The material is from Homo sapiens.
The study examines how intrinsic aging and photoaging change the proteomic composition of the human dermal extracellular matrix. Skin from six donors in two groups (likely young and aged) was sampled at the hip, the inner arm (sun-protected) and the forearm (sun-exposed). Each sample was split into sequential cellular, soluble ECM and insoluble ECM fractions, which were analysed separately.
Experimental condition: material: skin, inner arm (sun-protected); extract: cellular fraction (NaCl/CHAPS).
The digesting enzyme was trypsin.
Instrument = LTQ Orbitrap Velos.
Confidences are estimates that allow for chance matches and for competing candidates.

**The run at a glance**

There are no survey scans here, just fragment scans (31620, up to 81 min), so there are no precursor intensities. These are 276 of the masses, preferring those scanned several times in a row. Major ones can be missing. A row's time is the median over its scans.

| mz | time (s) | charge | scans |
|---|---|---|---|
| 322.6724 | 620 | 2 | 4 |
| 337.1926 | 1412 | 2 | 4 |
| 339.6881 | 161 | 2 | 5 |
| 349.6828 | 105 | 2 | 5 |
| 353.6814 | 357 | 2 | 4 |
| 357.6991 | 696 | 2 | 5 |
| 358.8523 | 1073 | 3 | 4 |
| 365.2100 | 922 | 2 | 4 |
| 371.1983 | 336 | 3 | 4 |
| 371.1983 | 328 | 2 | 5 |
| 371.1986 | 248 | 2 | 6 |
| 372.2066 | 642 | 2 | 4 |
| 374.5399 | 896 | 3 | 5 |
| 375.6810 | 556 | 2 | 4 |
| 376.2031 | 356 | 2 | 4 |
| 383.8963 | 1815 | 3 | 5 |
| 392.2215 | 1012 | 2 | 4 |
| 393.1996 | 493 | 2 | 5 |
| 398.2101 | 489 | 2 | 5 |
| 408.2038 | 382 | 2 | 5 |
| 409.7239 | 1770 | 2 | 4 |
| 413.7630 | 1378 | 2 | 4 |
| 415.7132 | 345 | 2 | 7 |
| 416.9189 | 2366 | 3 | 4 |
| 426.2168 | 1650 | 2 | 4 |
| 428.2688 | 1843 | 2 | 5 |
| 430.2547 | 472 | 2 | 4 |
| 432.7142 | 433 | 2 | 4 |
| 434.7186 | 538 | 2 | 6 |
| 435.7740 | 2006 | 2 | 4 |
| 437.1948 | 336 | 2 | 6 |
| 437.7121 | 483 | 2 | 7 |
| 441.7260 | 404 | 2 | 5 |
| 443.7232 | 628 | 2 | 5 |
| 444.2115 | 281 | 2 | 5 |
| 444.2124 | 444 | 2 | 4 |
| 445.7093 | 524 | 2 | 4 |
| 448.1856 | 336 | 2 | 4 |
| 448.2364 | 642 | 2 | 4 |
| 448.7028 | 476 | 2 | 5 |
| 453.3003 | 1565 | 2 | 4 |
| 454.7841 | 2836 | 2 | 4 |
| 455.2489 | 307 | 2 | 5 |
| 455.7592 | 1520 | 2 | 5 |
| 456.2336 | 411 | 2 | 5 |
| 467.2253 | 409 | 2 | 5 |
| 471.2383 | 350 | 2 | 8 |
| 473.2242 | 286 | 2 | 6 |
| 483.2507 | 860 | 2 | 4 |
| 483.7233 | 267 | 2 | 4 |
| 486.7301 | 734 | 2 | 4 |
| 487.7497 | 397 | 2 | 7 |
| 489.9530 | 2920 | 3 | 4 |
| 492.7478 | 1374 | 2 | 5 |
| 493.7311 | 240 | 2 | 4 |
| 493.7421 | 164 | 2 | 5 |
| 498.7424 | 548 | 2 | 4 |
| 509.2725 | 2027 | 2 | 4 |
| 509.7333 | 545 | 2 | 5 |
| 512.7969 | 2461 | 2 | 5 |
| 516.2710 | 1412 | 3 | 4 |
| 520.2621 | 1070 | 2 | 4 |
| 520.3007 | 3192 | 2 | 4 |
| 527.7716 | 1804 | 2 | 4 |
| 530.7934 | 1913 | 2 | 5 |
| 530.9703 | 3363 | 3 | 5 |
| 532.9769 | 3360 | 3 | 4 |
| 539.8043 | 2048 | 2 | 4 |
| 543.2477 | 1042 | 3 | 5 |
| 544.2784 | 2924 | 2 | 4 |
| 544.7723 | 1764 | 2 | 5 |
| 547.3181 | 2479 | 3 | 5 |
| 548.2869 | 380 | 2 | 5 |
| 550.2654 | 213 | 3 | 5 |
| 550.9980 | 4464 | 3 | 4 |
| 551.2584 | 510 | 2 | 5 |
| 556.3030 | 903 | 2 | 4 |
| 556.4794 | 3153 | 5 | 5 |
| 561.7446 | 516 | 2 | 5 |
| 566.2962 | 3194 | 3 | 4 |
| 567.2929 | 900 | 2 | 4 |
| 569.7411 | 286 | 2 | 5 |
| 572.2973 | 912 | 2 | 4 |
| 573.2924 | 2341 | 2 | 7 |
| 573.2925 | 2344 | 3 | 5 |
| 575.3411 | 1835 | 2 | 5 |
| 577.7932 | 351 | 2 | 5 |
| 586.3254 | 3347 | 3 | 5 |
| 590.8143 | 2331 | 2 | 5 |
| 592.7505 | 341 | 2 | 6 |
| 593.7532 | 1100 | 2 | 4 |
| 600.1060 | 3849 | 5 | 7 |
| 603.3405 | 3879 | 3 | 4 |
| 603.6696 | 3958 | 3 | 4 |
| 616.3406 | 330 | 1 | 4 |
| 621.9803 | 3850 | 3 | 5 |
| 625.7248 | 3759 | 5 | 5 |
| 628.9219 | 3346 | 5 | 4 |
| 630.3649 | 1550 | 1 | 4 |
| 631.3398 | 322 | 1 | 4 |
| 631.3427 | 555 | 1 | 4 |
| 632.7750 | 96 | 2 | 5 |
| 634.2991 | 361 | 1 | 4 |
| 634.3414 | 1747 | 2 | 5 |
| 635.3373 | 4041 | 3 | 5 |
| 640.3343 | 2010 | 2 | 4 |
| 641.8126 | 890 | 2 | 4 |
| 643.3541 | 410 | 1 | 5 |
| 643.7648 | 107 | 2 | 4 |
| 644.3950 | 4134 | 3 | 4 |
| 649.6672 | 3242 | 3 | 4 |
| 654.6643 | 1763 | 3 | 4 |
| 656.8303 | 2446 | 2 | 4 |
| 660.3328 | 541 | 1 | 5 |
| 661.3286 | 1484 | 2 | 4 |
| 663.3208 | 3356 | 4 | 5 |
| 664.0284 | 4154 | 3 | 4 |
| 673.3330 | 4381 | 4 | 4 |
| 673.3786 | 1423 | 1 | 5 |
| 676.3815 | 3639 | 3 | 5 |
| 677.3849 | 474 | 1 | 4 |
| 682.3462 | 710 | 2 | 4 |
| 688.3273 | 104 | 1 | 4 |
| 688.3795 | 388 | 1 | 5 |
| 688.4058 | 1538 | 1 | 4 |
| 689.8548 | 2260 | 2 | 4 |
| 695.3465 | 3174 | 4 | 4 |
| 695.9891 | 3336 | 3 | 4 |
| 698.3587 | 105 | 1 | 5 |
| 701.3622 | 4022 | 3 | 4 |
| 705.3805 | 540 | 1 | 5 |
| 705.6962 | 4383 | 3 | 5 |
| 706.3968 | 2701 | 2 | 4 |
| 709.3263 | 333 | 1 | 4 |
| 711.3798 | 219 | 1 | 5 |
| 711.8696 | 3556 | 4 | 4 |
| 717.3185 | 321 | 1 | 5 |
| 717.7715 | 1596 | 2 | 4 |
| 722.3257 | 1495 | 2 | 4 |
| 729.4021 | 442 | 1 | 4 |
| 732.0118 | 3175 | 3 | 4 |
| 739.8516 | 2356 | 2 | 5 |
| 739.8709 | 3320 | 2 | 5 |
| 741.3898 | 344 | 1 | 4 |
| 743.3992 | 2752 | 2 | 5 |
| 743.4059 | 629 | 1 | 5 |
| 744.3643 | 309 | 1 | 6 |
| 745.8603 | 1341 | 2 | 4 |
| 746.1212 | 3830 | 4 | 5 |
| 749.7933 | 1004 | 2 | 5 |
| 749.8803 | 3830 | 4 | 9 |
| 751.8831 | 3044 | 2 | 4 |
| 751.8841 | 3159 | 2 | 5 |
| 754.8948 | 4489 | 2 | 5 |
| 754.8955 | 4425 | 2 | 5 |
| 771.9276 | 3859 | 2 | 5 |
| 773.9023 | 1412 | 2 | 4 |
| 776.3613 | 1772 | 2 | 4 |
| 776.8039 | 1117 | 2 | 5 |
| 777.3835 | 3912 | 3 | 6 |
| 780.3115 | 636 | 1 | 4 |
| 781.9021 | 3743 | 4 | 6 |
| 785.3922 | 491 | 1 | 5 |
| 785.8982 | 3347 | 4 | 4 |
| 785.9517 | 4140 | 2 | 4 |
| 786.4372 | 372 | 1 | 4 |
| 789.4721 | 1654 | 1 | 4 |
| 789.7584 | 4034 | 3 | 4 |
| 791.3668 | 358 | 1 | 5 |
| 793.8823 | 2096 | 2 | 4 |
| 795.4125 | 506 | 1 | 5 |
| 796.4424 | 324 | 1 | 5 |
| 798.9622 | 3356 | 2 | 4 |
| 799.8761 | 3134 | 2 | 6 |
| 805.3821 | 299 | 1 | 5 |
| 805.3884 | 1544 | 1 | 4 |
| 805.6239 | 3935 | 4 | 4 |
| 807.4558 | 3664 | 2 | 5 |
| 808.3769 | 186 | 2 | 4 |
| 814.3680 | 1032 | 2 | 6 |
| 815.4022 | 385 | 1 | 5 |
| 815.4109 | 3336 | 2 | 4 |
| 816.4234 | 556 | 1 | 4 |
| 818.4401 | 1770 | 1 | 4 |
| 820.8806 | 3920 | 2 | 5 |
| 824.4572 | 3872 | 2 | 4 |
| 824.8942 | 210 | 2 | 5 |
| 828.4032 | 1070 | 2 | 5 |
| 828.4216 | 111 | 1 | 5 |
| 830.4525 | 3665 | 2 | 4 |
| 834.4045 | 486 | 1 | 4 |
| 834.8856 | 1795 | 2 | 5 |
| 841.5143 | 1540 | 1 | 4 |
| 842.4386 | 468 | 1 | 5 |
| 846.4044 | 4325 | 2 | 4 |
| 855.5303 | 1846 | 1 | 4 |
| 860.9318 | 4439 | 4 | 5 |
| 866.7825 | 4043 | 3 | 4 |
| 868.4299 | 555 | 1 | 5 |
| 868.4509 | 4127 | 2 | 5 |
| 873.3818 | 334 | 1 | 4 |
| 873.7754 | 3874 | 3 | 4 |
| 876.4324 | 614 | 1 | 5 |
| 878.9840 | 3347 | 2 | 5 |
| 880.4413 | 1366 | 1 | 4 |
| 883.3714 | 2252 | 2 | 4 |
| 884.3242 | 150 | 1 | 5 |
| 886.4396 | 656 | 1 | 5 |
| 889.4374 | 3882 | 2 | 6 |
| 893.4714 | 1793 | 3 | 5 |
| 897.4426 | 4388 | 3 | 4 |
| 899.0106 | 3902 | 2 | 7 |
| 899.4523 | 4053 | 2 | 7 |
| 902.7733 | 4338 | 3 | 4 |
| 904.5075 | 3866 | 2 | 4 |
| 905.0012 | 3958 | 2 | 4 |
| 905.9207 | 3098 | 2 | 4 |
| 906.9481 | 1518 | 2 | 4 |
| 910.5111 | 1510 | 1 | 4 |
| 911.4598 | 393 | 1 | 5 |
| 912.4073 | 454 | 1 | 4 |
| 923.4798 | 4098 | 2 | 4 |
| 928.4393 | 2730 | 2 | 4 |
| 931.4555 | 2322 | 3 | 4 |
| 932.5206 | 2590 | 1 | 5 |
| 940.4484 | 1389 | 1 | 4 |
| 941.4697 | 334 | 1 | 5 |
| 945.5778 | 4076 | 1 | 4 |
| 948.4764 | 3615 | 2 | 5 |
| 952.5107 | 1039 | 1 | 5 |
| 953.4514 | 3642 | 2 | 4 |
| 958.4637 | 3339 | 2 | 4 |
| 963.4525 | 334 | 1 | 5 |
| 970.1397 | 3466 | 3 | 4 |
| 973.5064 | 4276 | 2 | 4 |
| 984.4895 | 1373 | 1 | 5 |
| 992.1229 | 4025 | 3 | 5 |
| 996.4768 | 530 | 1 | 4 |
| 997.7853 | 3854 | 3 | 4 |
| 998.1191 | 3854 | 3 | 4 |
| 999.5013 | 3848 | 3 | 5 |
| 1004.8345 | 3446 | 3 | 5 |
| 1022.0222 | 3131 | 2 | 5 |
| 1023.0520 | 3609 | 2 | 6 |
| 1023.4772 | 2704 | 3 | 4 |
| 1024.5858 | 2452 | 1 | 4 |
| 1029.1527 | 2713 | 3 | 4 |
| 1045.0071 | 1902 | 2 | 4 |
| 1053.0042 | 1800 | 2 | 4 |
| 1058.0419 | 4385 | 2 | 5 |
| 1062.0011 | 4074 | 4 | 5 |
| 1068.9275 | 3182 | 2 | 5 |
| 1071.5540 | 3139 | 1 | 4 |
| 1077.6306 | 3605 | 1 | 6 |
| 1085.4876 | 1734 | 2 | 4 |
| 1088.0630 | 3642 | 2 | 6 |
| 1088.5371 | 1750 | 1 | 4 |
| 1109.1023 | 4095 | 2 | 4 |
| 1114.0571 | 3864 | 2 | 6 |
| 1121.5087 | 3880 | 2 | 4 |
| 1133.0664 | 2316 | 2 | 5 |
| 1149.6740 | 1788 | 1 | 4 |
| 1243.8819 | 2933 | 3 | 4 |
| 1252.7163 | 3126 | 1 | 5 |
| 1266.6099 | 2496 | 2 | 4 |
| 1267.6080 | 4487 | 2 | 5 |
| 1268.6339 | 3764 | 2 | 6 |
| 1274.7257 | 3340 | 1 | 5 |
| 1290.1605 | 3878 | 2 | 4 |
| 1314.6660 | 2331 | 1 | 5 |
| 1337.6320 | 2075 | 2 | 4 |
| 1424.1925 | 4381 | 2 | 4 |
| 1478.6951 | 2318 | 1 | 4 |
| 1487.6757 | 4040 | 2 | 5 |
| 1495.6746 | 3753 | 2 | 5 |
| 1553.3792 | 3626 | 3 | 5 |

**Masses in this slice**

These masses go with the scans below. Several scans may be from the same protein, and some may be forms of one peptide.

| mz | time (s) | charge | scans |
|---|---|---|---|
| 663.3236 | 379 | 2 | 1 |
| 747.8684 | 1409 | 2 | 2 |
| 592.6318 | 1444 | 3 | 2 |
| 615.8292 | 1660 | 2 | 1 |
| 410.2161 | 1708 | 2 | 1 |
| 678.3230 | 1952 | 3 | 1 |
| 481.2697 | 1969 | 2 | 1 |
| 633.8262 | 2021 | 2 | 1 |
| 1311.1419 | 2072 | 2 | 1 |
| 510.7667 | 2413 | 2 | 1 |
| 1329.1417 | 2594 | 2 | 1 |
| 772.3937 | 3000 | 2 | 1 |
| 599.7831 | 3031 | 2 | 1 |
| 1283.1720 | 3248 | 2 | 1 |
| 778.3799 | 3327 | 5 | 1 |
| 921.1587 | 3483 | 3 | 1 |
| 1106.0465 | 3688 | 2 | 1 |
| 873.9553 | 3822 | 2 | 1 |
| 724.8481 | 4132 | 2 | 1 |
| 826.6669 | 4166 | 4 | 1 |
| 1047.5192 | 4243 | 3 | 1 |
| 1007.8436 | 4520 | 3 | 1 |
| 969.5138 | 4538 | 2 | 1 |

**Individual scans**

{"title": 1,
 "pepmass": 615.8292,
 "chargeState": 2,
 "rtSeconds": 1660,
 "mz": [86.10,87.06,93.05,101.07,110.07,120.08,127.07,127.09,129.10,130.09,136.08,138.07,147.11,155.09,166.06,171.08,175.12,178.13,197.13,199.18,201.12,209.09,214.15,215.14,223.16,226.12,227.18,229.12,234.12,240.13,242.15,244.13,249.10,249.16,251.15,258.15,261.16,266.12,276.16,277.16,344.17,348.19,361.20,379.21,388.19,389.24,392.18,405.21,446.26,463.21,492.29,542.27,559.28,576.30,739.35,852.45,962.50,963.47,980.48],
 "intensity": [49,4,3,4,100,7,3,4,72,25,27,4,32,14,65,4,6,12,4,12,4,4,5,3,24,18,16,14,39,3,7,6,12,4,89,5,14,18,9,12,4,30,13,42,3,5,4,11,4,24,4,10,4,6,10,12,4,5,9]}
Sequence: IHQLYLDSNK, 0.99
Source protein: Prolargin (PRELP, P51888)
Peak identities:
147.11	y1
261.16	y2
348.19	y3
463.21	y4
576.30	y5
852.45	y7
559.28	y9^2
251.15	b2
379.21	b3
492.29	b4
129.10	y1-18
130.09	y1-17
244.13	y2-17
963.47	y8-17
361.20	b3-18
223.16	a2
201.12	internal LD-28
214.15	internal QL-28
229.12	internal LD
242.15	internal QL
249.16	internal LY-28
266.12	internal HQ
277.16	internal LY
392.18	internal YLD
405.21	internal QLY
542.27	internal HQLY
86.10	Imm-L/I
87.06	Imm-N
101.07	Imm-Q
110.07	Imm-H
136.08	Imm-Y

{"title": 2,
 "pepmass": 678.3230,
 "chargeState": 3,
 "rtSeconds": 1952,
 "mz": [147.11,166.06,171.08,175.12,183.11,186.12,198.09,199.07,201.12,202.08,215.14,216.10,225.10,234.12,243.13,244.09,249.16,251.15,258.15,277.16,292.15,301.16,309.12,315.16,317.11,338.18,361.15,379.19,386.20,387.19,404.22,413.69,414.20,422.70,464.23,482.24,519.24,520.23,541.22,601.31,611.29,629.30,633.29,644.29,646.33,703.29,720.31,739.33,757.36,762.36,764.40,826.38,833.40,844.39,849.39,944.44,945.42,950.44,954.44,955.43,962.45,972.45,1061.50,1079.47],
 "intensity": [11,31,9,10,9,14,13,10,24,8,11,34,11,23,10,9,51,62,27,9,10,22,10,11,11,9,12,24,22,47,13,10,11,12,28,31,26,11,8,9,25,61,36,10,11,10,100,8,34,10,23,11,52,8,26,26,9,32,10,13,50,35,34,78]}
Sequence: IHSGSFQSQVELSNDQEK, 0.99
Source protein: Apolipoprotein B-100 (APOB, P04114)
Peak identities:
147.11	y1
404.22	y3
519.24	y4
633.29	y5
720.31	y6
833.40	y7
962.45	y8
1061.50	y9
251.15	b2
338.18	b3
482.24	b5
629.30	b6
315.16	b6^2
757.36	b7
379.19	b7^2
844.39	b8
422.70	b8^2
972.45	b9
258.15	y2-18
386.20	y3-18
387.19	y3-17
703.29	y6-17
944.44	y8-18
945.42	y8-17
464.23	b5-18
611.29	b6-18
826.38	b8-18
413.69	b8-18^2
954.44	b9-18
955.43	b9-17
601.31	a6
183.11	internal LS-18
198.09	internal QS-18
201.12	internal LS
202.08	internal SN
215.14	internal EL-28
216.10	internal QS
225.10	internal HS
243.13	internal EL
244.09	internal DQ
317.11	internal SND

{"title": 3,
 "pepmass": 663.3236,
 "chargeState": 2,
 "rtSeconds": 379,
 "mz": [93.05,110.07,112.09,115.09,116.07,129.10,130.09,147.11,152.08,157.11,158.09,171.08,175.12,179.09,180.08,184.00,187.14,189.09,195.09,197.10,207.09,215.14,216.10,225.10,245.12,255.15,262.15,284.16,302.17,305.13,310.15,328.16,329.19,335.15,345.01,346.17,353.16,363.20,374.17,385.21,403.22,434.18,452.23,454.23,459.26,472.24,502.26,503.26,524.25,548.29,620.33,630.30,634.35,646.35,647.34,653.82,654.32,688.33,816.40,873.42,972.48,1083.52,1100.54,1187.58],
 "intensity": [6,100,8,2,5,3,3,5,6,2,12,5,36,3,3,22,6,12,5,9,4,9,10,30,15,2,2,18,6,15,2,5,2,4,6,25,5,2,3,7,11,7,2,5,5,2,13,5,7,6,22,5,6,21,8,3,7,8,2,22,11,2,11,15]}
Sequence: unknown
Seems to contain ions of: HSQVGQGQSSGPR/2 at m/z 662.82, with y1 175.12, b2 225.10, y3 329.19, b3 353.16, b4 452.23, y5 503.26, y8 816.40, y9 873.42, y10 972.48, y11 1100.54, y12 1187.58

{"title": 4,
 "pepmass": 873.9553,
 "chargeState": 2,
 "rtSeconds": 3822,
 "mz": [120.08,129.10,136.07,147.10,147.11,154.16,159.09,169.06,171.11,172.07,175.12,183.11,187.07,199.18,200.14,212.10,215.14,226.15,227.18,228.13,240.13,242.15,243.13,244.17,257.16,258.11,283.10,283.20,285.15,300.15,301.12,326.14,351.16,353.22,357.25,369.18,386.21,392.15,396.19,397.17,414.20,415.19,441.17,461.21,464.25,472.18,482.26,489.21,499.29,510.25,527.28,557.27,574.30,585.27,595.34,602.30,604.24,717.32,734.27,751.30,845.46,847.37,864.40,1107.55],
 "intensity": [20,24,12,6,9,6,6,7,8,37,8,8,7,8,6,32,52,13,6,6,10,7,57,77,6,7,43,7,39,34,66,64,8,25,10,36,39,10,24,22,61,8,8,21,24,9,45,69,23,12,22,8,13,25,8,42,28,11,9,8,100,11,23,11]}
Sequence: IEGNLIFDPNNYLPK, 0.99
Source protein: Apolipoprotein B-100 (APOB, P04114)
Peak identities:
147.11	y1
244.17	y2
357.25	y3
845.46	y7
1107.55	y9
243.13	b2
300.15	b3
414.20	b4
527.28	b5
129.10	y1-18
226.15	y2-18
602.30	y10-17^2
396.19	b4-18
397.17	b4-17
510.25	b5-17
215.14	a2
386.21	a4
499.29	a5
283.10	internal EGN-18
285.15	internal GNL
301.12	internal EGN
326.14	internal PNN
392.15	internal NNY
441.17	internal DPNN
489.21	internal PNNY
120.08	Imm-F
136.07	Imm-Y

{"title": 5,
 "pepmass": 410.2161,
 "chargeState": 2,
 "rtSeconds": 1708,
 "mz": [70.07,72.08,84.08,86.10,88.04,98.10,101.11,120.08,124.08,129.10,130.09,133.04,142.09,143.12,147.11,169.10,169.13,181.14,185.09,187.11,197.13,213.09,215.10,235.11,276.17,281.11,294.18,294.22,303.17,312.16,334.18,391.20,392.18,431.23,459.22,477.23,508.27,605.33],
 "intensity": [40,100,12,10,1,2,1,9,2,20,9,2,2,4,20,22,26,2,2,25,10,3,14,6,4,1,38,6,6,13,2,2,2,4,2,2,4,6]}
Sequence: DVPTYPK, 0.50
Source protein: High affinity cGMP-specific 3',5'-cyclic phosphodiesterase 9A (PDE9A, O76083), if the peptide is right
Peak identities:
147.11	y1
508.27	y4
605.33	y5
303.17	y5^2
215.10	b2
312.16	b3
129.10	y1-18
130.09	y1-17
88.04	a1
187.11	a2
169.13	internal VP-28
197.13	internal VP
459.22	internal PTYP
70.07	Imm-P
72.08	Imm-V
84.08	Imm-K-17
101.11	Imm-K

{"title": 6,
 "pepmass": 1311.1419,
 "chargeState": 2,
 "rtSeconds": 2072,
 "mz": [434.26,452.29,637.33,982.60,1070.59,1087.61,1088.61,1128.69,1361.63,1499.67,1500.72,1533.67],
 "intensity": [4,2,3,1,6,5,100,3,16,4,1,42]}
Sequence: SADNQEYFERHRWPPVWYLK, 0.60
Source protein: Rho-related BTB domain-containing protein 1 (RHOBTB1, O94844), if the peptide is right
Peak identities:
1088.61	y8
1533.67	b12

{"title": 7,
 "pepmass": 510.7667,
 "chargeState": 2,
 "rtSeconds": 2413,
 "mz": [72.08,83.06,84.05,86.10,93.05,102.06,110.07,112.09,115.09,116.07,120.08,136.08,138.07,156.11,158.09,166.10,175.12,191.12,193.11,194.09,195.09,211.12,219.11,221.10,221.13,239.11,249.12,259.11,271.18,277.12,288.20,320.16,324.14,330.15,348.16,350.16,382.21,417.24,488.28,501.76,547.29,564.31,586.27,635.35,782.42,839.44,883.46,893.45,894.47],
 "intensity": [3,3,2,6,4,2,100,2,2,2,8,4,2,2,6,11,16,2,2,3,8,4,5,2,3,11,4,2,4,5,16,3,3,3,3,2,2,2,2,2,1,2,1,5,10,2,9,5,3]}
Sequence: HTFAFELR, 0.99
Source protein: Mast cell carboxypeptidase A (CPA3, P15088)
Peak identities:
175.12	y1
288.20	y2
417.24	y3
564.31	y4
635.35	y5
782.42	y6
883.46	y7
239.11	b2
158.09	y1-17
271.18	y2-17
547.29	y4-17
221.10	b2-18
586.27	b5-18
211.12	a2
501.76	parent-18^2
191.12	internal FA-28
219.11	internal FA
221.13	internal TF-28
249.12	internal TF
259.11	internal FE-18
277.12	internal FE
320.16	internal TFA
330.15	internal AFE-18
348.16	internal AFE
84.05	Imm-E-18
86.10	Imm-L/I
102.06	Imm-E
110.07	Imm-H
112.09	Imm-R-17
120.08	Imm-F

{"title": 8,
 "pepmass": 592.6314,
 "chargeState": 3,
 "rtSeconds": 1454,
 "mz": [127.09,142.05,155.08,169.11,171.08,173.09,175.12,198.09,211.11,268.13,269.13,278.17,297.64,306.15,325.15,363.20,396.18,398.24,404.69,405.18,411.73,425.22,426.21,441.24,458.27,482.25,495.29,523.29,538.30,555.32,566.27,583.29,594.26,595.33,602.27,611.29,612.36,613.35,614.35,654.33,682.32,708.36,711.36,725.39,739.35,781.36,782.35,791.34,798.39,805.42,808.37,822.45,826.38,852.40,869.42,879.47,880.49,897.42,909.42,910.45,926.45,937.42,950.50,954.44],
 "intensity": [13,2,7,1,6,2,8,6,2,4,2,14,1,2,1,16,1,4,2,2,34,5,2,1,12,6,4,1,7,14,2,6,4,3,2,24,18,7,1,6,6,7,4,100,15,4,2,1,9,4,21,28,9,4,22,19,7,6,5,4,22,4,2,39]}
Sequence: RGPNGEAGSAGPP(ox)GPP(ox)GLR, 0.75
Source protein: Collagen alpha-2(I) chain (COL1A2, P08123), if the peptide is right
Peak identities:
175.12	y1
458.27	y4
555.32	y5
278.17	y5^2
725.39	y7
363.20	y7^2
822.45	y8
411.73	y8^2
879.47	y9
950.50	y10
583.29	y13^2
425.22	b4
482.25	b5
611.29	b6
306.15	b6^2
682.32	b7
739.35	b8
826.38	b9
897.42	b10
954.44	b11
441.24	y4-17
538.30	y5-17
708.36	y7-17
805.42	y8-17
594.26	b6-17
297.64	b6-17^2
808.37	b9-18
404.69	b9-18^2
405.18	b9-17^2
937.42	b11-17
602.27	b14-18^2
654.33	a7
711.36	a8
869.42	a10
926.45	a11
127.09	internal GP-28
155.08	internal GP
171.08	internal P(ox)G
211.11	internal PP(ox)
268.13	internal GPP(ox)
269.13	internal GPN
325.15	internal GPP(ox)G

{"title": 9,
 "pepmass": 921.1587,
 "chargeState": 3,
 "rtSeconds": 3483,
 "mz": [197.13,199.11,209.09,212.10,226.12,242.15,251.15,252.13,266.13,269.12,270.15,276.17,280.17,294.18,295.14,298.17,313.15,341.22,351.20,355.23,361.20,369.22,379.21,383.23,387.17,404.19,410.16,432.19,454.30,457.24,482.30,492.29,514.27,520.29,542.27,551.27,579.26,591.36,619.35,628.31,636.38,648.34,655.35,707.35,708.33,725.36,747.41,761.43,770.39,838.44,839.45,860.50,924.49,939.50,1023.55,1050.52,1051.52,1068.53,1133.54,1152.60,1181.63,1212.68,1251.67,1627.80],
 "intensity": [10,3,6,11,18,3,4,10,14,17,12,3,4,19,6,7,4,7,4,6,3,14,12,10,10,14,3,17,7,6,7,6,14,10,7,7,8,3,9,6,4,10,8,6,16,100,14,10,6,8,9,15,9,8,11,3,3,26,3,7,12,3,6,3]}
Sequence: VPTAIHQLYLDSNKIETIPNGYFK, 0.99
Source protein: Prolargin (PRELP, P51888)
Peak identities:
294.18	y2
457.24	y3
514.27	y4
628.31	y5
725.36	y6
838.44	y7
939.50	y8
1068.53	y9
1181.63	y10
655.35	y11^2
197.13	b2
298.17	b3
369.22	b4
482.30	b5
619.35	b6
747.41	b7
860.50	b8
1023.55	b9
1251.67	b11
276.17	y2-18
708.33	y6-17
1050.52	y9-18
1051.52	y9-17
280.17	b3-18
351.20	b4-18
341.22	a4
454.30	a5
591.36	a6
199.11	internal PT
212.10	internal PN
242.15	internal QL
251.15	internal IH
252.13	internal PTA-18
266.13	internal HQ
269.12	internal PNG
270.15	internal PTA
379.21	internal IHQ
383.23	internal PTAI
432.19	internal PNGY
492.29	internal IHQL
520.29	internal PTAIH
579.26	internal PNGYF
648.34	internal PTAIHQ

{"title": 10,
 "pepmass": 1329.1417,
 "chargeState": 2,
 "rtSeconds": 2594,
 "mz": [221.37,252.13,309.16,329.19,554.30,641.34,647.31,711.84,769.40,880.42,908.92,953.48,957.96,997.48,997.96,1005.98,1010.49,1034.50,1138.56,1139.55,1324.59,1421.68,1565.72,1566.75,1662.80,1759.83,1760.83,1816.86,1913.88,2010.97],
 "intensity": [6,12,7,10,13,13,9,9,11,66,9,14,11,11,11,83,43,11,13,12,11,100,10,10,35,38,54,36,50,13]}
Sequence: GFSGLQGPPGPPGSPGEQGPSGASGPAGPR, 0.99
Source protein: Collagen alpha-1(I) chain (COL1A1, P02452)
Peak identities:
329.19	y3
554.30	y6
641.34	y7
769.40	y9
953.48	y11
1010.49	y12
1138.56	y13
1421.68	y16
1565.72	y18
1662.80	y19
1759.83	y20
880.42	y20^2
1816.86	y21
908.92	y21^2
1913.88	y22
2010.97	y23
1005.98	y23^2
1034.50	y24^2
647.31	b7
997.48	y23-17^2
252.13	internal GPP
309.16	internal GPPG
1760.83	y20 M+1

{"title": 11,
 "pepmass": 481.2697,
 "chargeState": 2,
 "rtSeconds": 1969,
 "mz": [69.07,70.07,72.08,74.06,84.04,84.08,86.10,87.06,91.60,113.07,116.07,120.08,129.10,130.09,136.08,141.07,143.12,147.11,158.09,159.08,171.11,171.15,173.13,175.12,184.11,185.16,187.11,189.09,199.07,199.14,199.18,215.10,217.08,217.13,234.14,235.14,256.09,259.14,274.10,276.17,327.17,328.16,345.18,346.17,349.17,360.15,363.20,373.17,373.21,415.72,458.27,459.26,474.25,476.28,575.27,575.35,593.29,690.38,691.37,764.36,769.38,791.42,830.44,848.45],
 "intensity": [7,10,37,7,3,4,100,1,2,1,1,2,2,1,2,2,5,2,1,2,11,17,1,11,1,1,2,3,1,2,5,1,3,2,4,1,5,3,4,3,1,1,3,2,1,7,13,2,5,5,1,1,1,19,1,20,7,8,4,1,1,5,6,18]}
Sequence: IGTDVLSTR, 0.99
Source protein: Mast cell carboxypeptidase A (CPA3, P15088)
Peak identities:
175.12	y1
276.17	y2
363.20	y3
476.28	y4
575.35	y5
690.38	y6
791.42	y7
848.45	y8
171.11	b2
158.09	y1-17
259.14	y2-17
346.17	y3-17
458.27	y4-18
459.26	y4-17
830.44	y8-18
415.72	y8-18^2
143.12	a2
141.07	internal GT-18
159.08	internal GT
187.11	internal DV-28
189.09	internal ST
199.07	internal TD-18
215.10	internal DV
217.08	internal TD
256.09	internal GTD-18
274.10	internal GTD
373.17	internal GTDV
72.08	Imm-V
74.06	Imm-T
86.10	Imm-L/I

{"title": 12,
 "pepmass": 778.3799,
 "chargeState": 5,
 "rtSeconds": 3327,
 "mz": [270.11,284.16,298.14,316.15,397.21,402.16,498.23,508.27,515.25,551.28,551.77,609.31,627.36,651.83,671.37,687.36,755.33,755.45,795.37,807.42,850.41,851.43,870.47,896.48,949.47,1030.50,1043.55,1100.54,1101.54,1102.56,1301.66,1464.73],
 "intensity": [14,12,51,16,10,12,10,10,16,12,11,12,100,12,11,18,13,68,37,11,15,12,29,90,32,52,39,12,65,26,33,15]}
Sequence: DVTVTAIGIGDMFHEKHESENLYSIAC(cam)DKPQQVR, 0.90
Source protein: Collagen alpha-2(VI) chain (COL6A2, P12110)
Peak identities:
627.36	y5
755.45	y6
870.47	y7
1030.50	y8
1101.54	y9
551.28	y9^2
1301.66	y11
1464.73	y12
949.47	y23^3
316.15	b3
298.14	b3-18
397.21	b4-18

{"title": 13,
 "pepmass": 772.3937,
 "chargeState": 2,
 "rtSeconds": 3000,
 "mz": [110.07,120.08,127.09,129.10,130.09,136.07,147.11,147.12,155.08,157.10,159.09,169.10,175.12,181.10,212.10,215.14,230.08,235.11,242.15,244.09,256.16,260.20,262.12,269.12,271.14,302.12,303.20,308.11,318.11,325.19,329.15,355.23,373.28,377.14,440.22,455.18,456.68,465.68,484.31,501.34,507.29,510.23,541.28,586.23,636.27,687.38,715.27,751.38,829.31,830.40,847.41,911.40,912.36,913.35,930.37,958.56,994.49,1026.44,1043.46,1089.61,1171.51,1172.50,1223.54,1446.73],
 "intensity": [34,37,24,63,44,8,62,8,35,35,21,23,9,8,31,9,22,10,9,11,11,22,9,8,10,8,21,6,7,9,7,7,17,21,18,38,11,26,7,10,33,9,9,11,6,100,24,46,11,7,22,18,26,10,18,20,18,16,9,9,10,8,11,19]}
Sequence: PGGGGEMENTLQLIK, 0.99
Source protein: Olfactomedin-like protein 3 (OLFML3, Q9NRN5)
Peak identities:
147.11	y1
260.20	y2
373.28	y3
501.34	y4
958.56	y8
1446.73	y14
155.08	b2
212.10	b3
269.12	b4
455.18	b6
586.23	b7
715.27	b8
829.31	b9
930.37	b10
1171.51	b12
129.10	y1-18
130.09	y1-17
484.31	y4-17
912.36	b10-18
127.09	a2
244.09	internal GGE
318.11	internal GEM
355.23	internal LQL

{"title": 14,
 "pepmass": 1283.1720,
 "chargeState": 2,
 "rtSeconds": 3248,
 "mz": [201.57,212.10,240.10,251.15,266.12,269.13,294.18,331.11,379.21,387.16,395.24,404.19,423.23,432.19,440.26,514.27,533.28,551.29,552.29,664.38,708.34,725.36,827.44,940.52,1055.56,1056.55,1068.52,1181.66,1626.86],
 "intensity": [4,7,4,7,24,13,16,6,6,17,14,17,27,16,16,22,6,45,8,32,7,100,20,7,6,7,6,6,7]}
Compared with scan 9, this peptide measures about 196.12 Da lighter. Shared peaks include scan 9's y2, y4, y6 and y9. Moved by the same mass: scan 9's b6 to 423.23 (b4 here), b7 to 551.29 (b5 here), b8 to 664.38 (b6 here), b9 to 827.44 (b7 here), b11 to 1055.56 (b9 here).
Sequence: TAIHQLYLDSNKIETIPNGYFK, 0.99
Source protein: Prolargin (PRELP, P51888)
Peak identities:
294.18	y2
514.27	y4
725.36	y6
1068.52	y9
423.23	b4
551.29	b5
664.38	b6
827.44	b7
940.52	b8
1055.56	b9
1626.86	b14
708.34	y6-17
533.28	b5-18
395.24	a4
212.10	internal PN
251.15	internal IH
266.12	internal HQ
269.13	internal PNG
432.19	internal PNGY

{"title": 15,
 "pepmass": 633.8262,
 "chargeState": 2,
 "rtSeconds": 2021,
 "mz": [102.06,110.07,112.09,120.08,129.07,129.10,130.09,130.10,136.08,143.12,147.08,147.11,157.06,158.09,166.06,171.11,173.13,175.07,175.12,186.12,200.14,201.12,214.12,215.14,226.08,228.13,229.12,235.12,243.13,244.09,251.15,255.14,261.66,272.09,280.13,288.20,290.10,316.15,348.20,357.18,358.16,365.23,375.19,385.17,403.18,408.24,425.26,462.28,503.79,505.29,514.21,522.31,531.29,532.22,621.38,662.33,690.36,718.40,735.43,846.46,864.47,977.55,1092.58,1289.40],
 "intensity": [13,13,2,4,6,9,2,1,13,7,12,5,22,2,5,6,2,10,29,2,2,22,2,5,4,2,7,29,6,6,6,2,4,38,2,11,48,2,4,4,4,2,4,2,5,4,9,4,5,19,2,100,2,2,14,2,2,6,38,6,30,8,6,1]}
Sequence: SSDLENVPHLR, 0.99
Source protein: Prolargin (PRELP, P51888)
Peak identities:
175.12	y1
288.20	y2
425.26	y3
522.31	y4
621.38	y5
735.43	y6
864.47	y7
977.55	y8
1092.58	y9
175.07	b2
290.10	b3
403.18	b4
532.22	b5
158.09	y1-17
408.24	y3-17
505.29	y4-17
718.40	y6-17
846.46	y7-18
157.06	b2-18
272.09	b3-18
385.17	b4-18
514.21	b5-18
147.08	a2
375.19	a4
186.12	internal NV-28
201.12	internal DL-28
214.12	internal NV
215.14	internal LE-28
226.08	internal EN-18
229.12	internal DL
235.12	internal PH
243.13	internal LE
244.09	internal EN
251.15	internal HL
316.15	internal SDL
348.20	internal PHL
357.18	internal LEN
358.16	internal DLE
102.06	Imm-E
110.07	Imm-H
112.09	Imm-R-17

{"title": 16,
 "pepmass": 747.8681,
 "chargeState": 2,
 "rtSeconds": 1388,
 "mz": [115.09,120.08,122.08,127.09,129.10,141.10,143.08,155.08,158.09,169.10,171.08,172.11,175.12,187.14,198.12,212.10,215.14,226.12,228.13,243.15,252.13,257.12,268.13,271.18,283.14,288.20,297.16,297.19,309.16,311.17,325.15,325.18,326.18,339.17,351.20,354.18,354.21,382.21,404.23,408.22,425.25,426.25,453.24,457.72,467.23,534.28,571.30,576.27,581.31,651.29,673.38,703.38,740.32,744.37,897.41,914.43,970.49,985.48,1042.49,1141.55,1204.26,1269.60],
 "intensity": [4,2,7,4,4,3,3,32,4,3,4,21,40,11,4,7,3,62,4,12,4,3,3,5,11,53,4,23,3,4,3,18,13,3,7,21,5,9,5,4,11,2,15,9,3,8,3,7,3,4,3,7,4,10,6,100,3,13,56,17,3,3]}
Sequence: GAPGAVGAP(ox)GPAGATGDR, 0.70
Source protein: Collagen alpha-2(I) chain (COL1A2, P08123), if the peptide is right
Peak identities:
175.12	y1
576.27	y6
744.37	y8
914.43	y10
457.72	y10^2
985.48	y11
1042.49	y12
1141.55	y13
226.12	b3
283.14	b4
354.18	b5
453.24	b6
581.31	b8
158.09	y1-17
897.41	y10-17
198.12	a3
326.18	a5
425.25	a6
127.09	internal PG-28
141.10	internal AP-28
143.08	internal P(ox)G-28
155.08	internal PG
169.10	internal AP
171.08	internal P(ox)G
228.13	internal GAV
268.13	internal P(ox)GP
297.16	internal APGA
325.18	internal PGAV
339.17	internal AP(ox)GP
382.21	internal PGAVG
467.23	internal P(ox)GPAGA

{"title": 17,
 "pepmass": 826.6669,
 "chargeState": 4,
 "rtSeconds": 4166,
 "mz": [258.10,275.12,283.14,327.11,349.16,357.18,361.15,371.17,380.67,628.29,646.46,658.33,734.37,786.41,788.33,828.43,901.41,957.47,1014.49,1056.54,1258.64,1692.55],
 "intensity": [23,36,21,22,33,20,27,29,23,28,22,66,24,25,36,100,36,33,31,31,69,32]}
Sequence: HHPANAC(cam)LIPIC(cam)SLYGAAVTTVEGIGSTHTR, 0.90
Source protein: Aldehyde oxidase (AOX1, Q06278)
Peak identities:
658.33	y6
828.43	y8
957.47	y9
1056.54	y10
1258.64	y12
275.12	b2
628.29	b6
788.33	b7
901.41	b8
1014.49	b9
283.14	internal PAN
361.15	internal IC(cam)S
371.17	internal PIC(cam)

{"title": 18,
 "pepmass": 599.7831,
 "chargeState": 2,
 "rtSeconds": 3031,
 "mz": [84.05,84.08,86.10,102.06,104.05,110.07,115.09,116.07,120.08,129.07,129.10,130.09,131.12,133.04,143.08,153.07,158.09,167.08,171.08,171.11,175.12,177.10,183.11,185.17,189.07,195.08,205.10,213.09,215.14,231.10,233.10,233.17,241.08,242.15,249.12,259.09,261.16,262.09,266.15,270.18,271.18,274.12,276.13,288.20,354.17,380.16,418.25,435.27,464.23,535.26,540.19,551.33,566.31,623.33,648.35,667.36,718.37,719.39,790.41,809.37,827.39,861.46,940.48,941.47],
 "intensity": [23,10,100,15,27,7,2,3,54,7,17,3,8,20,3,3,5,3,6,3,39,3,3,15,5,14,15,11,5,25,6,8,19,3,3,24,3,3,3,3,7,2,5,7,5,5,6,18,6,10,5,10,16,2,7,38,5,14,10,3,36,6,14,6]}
Sequence: EELC(cam)TMFIR, 0.99
Source protein: Apolipoprotein B-100 (APOB, P04114)
Peak identities:
175.12	y1
288.20	y2
435.27	y3
566.31	y4
667.36	y5
827.39	y6
940.48	y7
535.26	y8^2
259.09	b2
158.09	y1-17
271.18	y2-17
418.25	y3-17
809.37	y6-18
241.08	b2-18
354.17	b3-18
102.06	a1
231.10	a2
233.10	internal TM
233.17	internal FI-28
261.16	internal FI
262.09	internal C(cam)T
274.12	internal LC(cam)
380.16	internal TMF
540.19	internal C(cam)TMF
84.05	Imm-E-18
86.10	Imm-L/I
104.05	Imm-M
120.08	Imm-F
133.04	Imm-C(cam)

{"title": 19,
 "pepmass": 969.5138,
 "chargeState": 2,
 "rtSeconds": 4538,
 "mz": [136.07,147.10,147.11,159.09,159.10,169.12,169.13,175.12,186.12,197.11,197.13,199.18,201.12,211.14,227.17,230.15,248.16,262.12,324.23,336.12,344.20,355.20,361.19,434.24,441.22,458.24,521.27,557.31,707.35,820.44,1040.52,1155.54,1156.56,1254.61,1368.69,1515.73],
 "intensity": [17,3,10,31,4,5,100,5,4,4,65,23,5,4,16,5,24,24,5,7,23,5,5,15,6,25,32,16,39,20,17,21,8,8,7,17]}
Sequence: ILPVFNVDGYIWSWTK, 0.99
Source protein: Mast cell carboxypeptidase A (CPA3, P15088)
Peak identities:
147.11	y1
248.16	y2
434.24	y3
521.27	y4
707.35	y5
820.44	y6
1040.52	y8
1155.54	y9
1254.61	y10
1515.73	y12
227.17	b2
324.23	b3
230.15	y2-18
199.18	a2
169.13	internal PV-28
197.13	internal PV
211.14	internal LP
262.12	internal FN
336.12	internal DGY
344.20	internal PVF
361.19	internal VFN
458.24	internal PVFN
557.31	internal PVFNV
136.07	Imm-Y
159.09	Imm-W

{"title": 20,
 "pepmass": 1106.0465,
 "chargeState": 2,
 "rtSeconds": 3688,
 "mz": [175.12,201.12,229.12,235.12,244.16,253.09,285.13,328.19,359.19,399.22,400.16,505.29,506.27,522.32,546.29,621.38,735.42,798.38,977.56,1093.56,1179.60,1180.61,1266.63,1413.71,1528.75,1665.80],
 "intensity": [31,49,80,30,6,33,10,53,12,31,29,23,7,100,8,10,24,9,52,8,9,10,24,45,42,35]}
Against scan 15, this peptide measures about 944.44 Da heavier. Shared peaks include scan 15's y1, y4, y5, y6 and y8.
Sequence: DLVAFHDFSSDLENVPHLR, 0.99
Source protein: Prolargin (PRELP, P51888)
Peak identities:
175.12	y1
522.32	y4
621.38	y5
735.42	y6
977.56	y8
1179.60	y10
1266.63	y11
1413.71	y12
1528.75	y13
1665.80	y14
229.12	b2
328.19	b3
399.22	b4
546.29	b5
798.38	b7
505.29	y4-17
201.12	a2
235.12	internal PH
253.09	internal HD
285.13	internal FH
400.16	internal FHD
1180.61	y10 M+1

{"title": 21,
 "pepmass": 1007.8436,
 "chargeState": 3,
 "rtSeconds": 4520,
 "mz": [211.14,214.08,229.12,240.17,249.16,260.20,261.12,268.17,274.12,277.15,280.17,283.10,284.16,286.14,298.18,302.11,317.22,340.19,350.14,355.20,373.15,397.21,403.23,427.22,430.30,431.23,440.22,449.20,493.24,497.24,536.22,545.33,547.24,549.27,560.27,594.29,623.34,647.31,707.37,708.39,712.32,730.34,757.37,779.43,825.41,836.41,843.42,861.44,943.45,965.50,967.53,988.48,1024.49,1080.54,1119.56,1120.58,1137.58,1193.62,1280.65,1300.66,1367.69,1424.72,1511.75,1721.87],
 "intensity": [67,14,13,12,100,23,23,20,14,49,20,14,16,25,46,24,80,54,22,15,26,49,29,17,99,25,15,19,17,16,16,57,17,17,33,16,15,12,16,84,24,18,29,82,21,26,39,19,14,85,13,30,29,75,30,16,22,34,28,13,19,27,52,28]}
Sequence: YIYGPIESTIYPISGSSLDWAYDLGIK, 0.99
Source protein: Mast cell carboxypeptidase A (CPA3, P15088)
Peak identities:
260.20	y2
317.22	y3
430.30	y4
545.33	y5
708.39	y6
779.43	y7
965.50	y8
1080.54	y9
1193.62	y10
1280.65	y11
1367.69	y12
1424.72	y13
1511.75	y14
1721.87	y16
861.44	y16^2
277.15	b2
440.22	b3
497.24	b4
594.29	b5
707.37	b6
836.41	b7
1024.49	b9
1137.58	b10
1300.66	b11
1119.56	b10-18
249.16	a2
211.14	internal PI
229.12	internal LD
261.12	internal YP
268.17	internal GPI
274.12	internal DW-28
280.17	internal PIS-18
286.14	internal DLG
298.18	internal PIS
302.11	internal DW
340.19	internal PIE
350.14	internal AYD
355.20	internal PISG
373.15	internal DWA
397.21	internal GPIE
427.22	internal PIES
449.20	internal YDLG
536.22	internal DWAY

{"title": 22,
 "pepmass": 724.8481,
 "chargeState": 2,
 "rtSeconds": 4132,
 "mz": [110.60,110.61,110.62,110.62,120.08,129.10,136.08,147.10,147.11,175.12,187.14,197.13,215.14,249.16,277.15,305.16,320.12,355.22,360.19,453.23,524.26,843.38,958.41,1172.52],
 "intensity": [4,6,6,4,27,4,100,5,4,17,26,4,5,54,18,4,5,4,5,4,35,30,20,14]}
Sequence: YLTLDGFDAMFR, 0.99
Source protein: Cytoplasmic FMR1-interacting protein 1 (CYFIP1, Q7L576)
Peak identities:
175.12	y1
453.23	y3
524.26	y4
843.38	y7
958.41	y8
277.15	b2
305.16	y2-17
360.19	b3-18
249.16	a2
187.14	internal LT-28
197.13	internal LT-18
215.14	internal LT
320.12	internal DGF
120.08	Imm-F
136.08	Imm-Y

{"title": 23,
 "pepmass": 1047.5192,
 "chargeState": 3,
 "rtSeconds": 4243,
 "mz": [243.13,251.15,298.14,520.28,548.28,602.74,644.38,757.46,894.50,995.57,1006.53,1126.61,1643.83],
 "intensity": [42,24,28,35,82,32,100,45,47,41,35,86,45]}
Sequence: EIASEPAELHVSYAPDFGTMTHLLENLR, 0.90
Source protein: Matrilin-4 (MATN4, O95460)
Peak identities:
644.38	y5
757.46	y6
894.50	y7
995.57	y8
1126.61	y9
1643.83	y14
243.13	b2
251.15	internal LH
298.14	internal EPA
548.28	internal PAELH

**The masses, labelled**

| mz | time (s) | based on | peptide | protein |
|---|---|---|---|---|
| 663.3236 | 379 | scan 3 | not assigned | - |
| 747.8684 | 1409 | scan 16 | GAPGAVGAP(ox)GPAGATGDR (uncertain) | COL1A2, if the peptide is right |
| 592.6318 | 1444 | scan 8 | RGPNGEAGSAGPP(ox)GPP(ox)GLR (uncertain) | COL1A2, if the peptide is right |
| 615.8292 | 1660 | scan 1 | IHQLYLDSNK | PRELP |
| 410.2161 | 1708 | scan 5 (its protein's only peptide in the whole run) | DVPTYPK (only a guess) | PDE9A, if the peptide is right (rests on one peptide) |
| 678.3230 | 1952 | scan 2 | IHSGSFQSQVELSNDQEK | APOB |
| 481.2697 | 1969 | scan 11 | IGTDVLSTR | CPA3 |
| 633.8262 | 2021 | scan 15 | SSDLENVPHLR | PRELP |
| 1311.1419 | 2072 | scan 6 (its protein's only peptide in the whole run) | SADNQEYFERHRWPPVWYLK (uncertain) | RHOBTB1, if the peptide is right (rests on one peptide) |
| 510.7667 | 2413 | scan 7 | HTFAFELR | CPA3 |
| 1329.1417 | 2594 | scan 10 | GFSGLQGPPGPPGSPGEQGPSGASGPAGPR | COL1A1 |
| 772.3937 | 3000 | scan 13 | PGGGGEMENTLQLIK | OLFML3 |
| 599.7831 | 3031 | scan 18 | EELC(cam)TMFIR | APOB |
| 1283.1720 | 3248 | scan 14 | TAIHQLYLDSNKIETIPNGYFK | PRELP |
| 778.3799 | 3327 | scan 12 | DVTVTAIGIGDMFHEKHESENLYSIAC(cam)DKPQQVR | COL6A2 |
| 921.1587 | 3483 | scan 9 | VPTAIHQLYLDSNKIETIPNGYFK | PRELP |
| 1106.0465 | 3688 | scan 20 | DLVAFHDFSSDLENVPHLR | PRELP |
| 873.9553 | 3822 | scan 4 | IEGNLIFDPNNYLPK | APOB |
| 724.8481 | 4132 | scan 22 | YLTLDGFDAMFR | CYFIP1 |
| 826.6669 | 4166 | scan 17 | HHPANAC(cam)LIPIC(cam)SLYGAAVTTVEGIGSTHTR | AOX1 |
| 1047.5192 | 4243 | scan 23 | EIASEPAELHVSYAPDFGTMTHLLENLR | MATN4 |
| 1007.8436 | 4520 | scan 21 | YIYGPIESTIYPISGSSLDWAYDLGIK | CPA3 |
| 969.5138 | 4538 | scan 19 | ILPVFNVDGYIWSWTK | CPA3 |

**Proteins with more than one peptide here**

- Scans 1, 9, 14, 15 and 20: 5 peptides of Prolargin (PRELP, P51888). These scans cover residues 240-263 and 335-353 of its 382 residues.
- Scans 2, 4 and 18: 3 peptides of Apolipoprotein B-100 (APOB, P04114). These scans cover residues 655-669, 3639-3656 and 4214-4222 of its 4563 residues.
- Scans 7, 11, 19 and 21: 4 peptides of Mast cell carboxypeptidase A (CPA3, P15088). These scans cover residues 214-229, 333-341 and 346-380 of its 417 residues.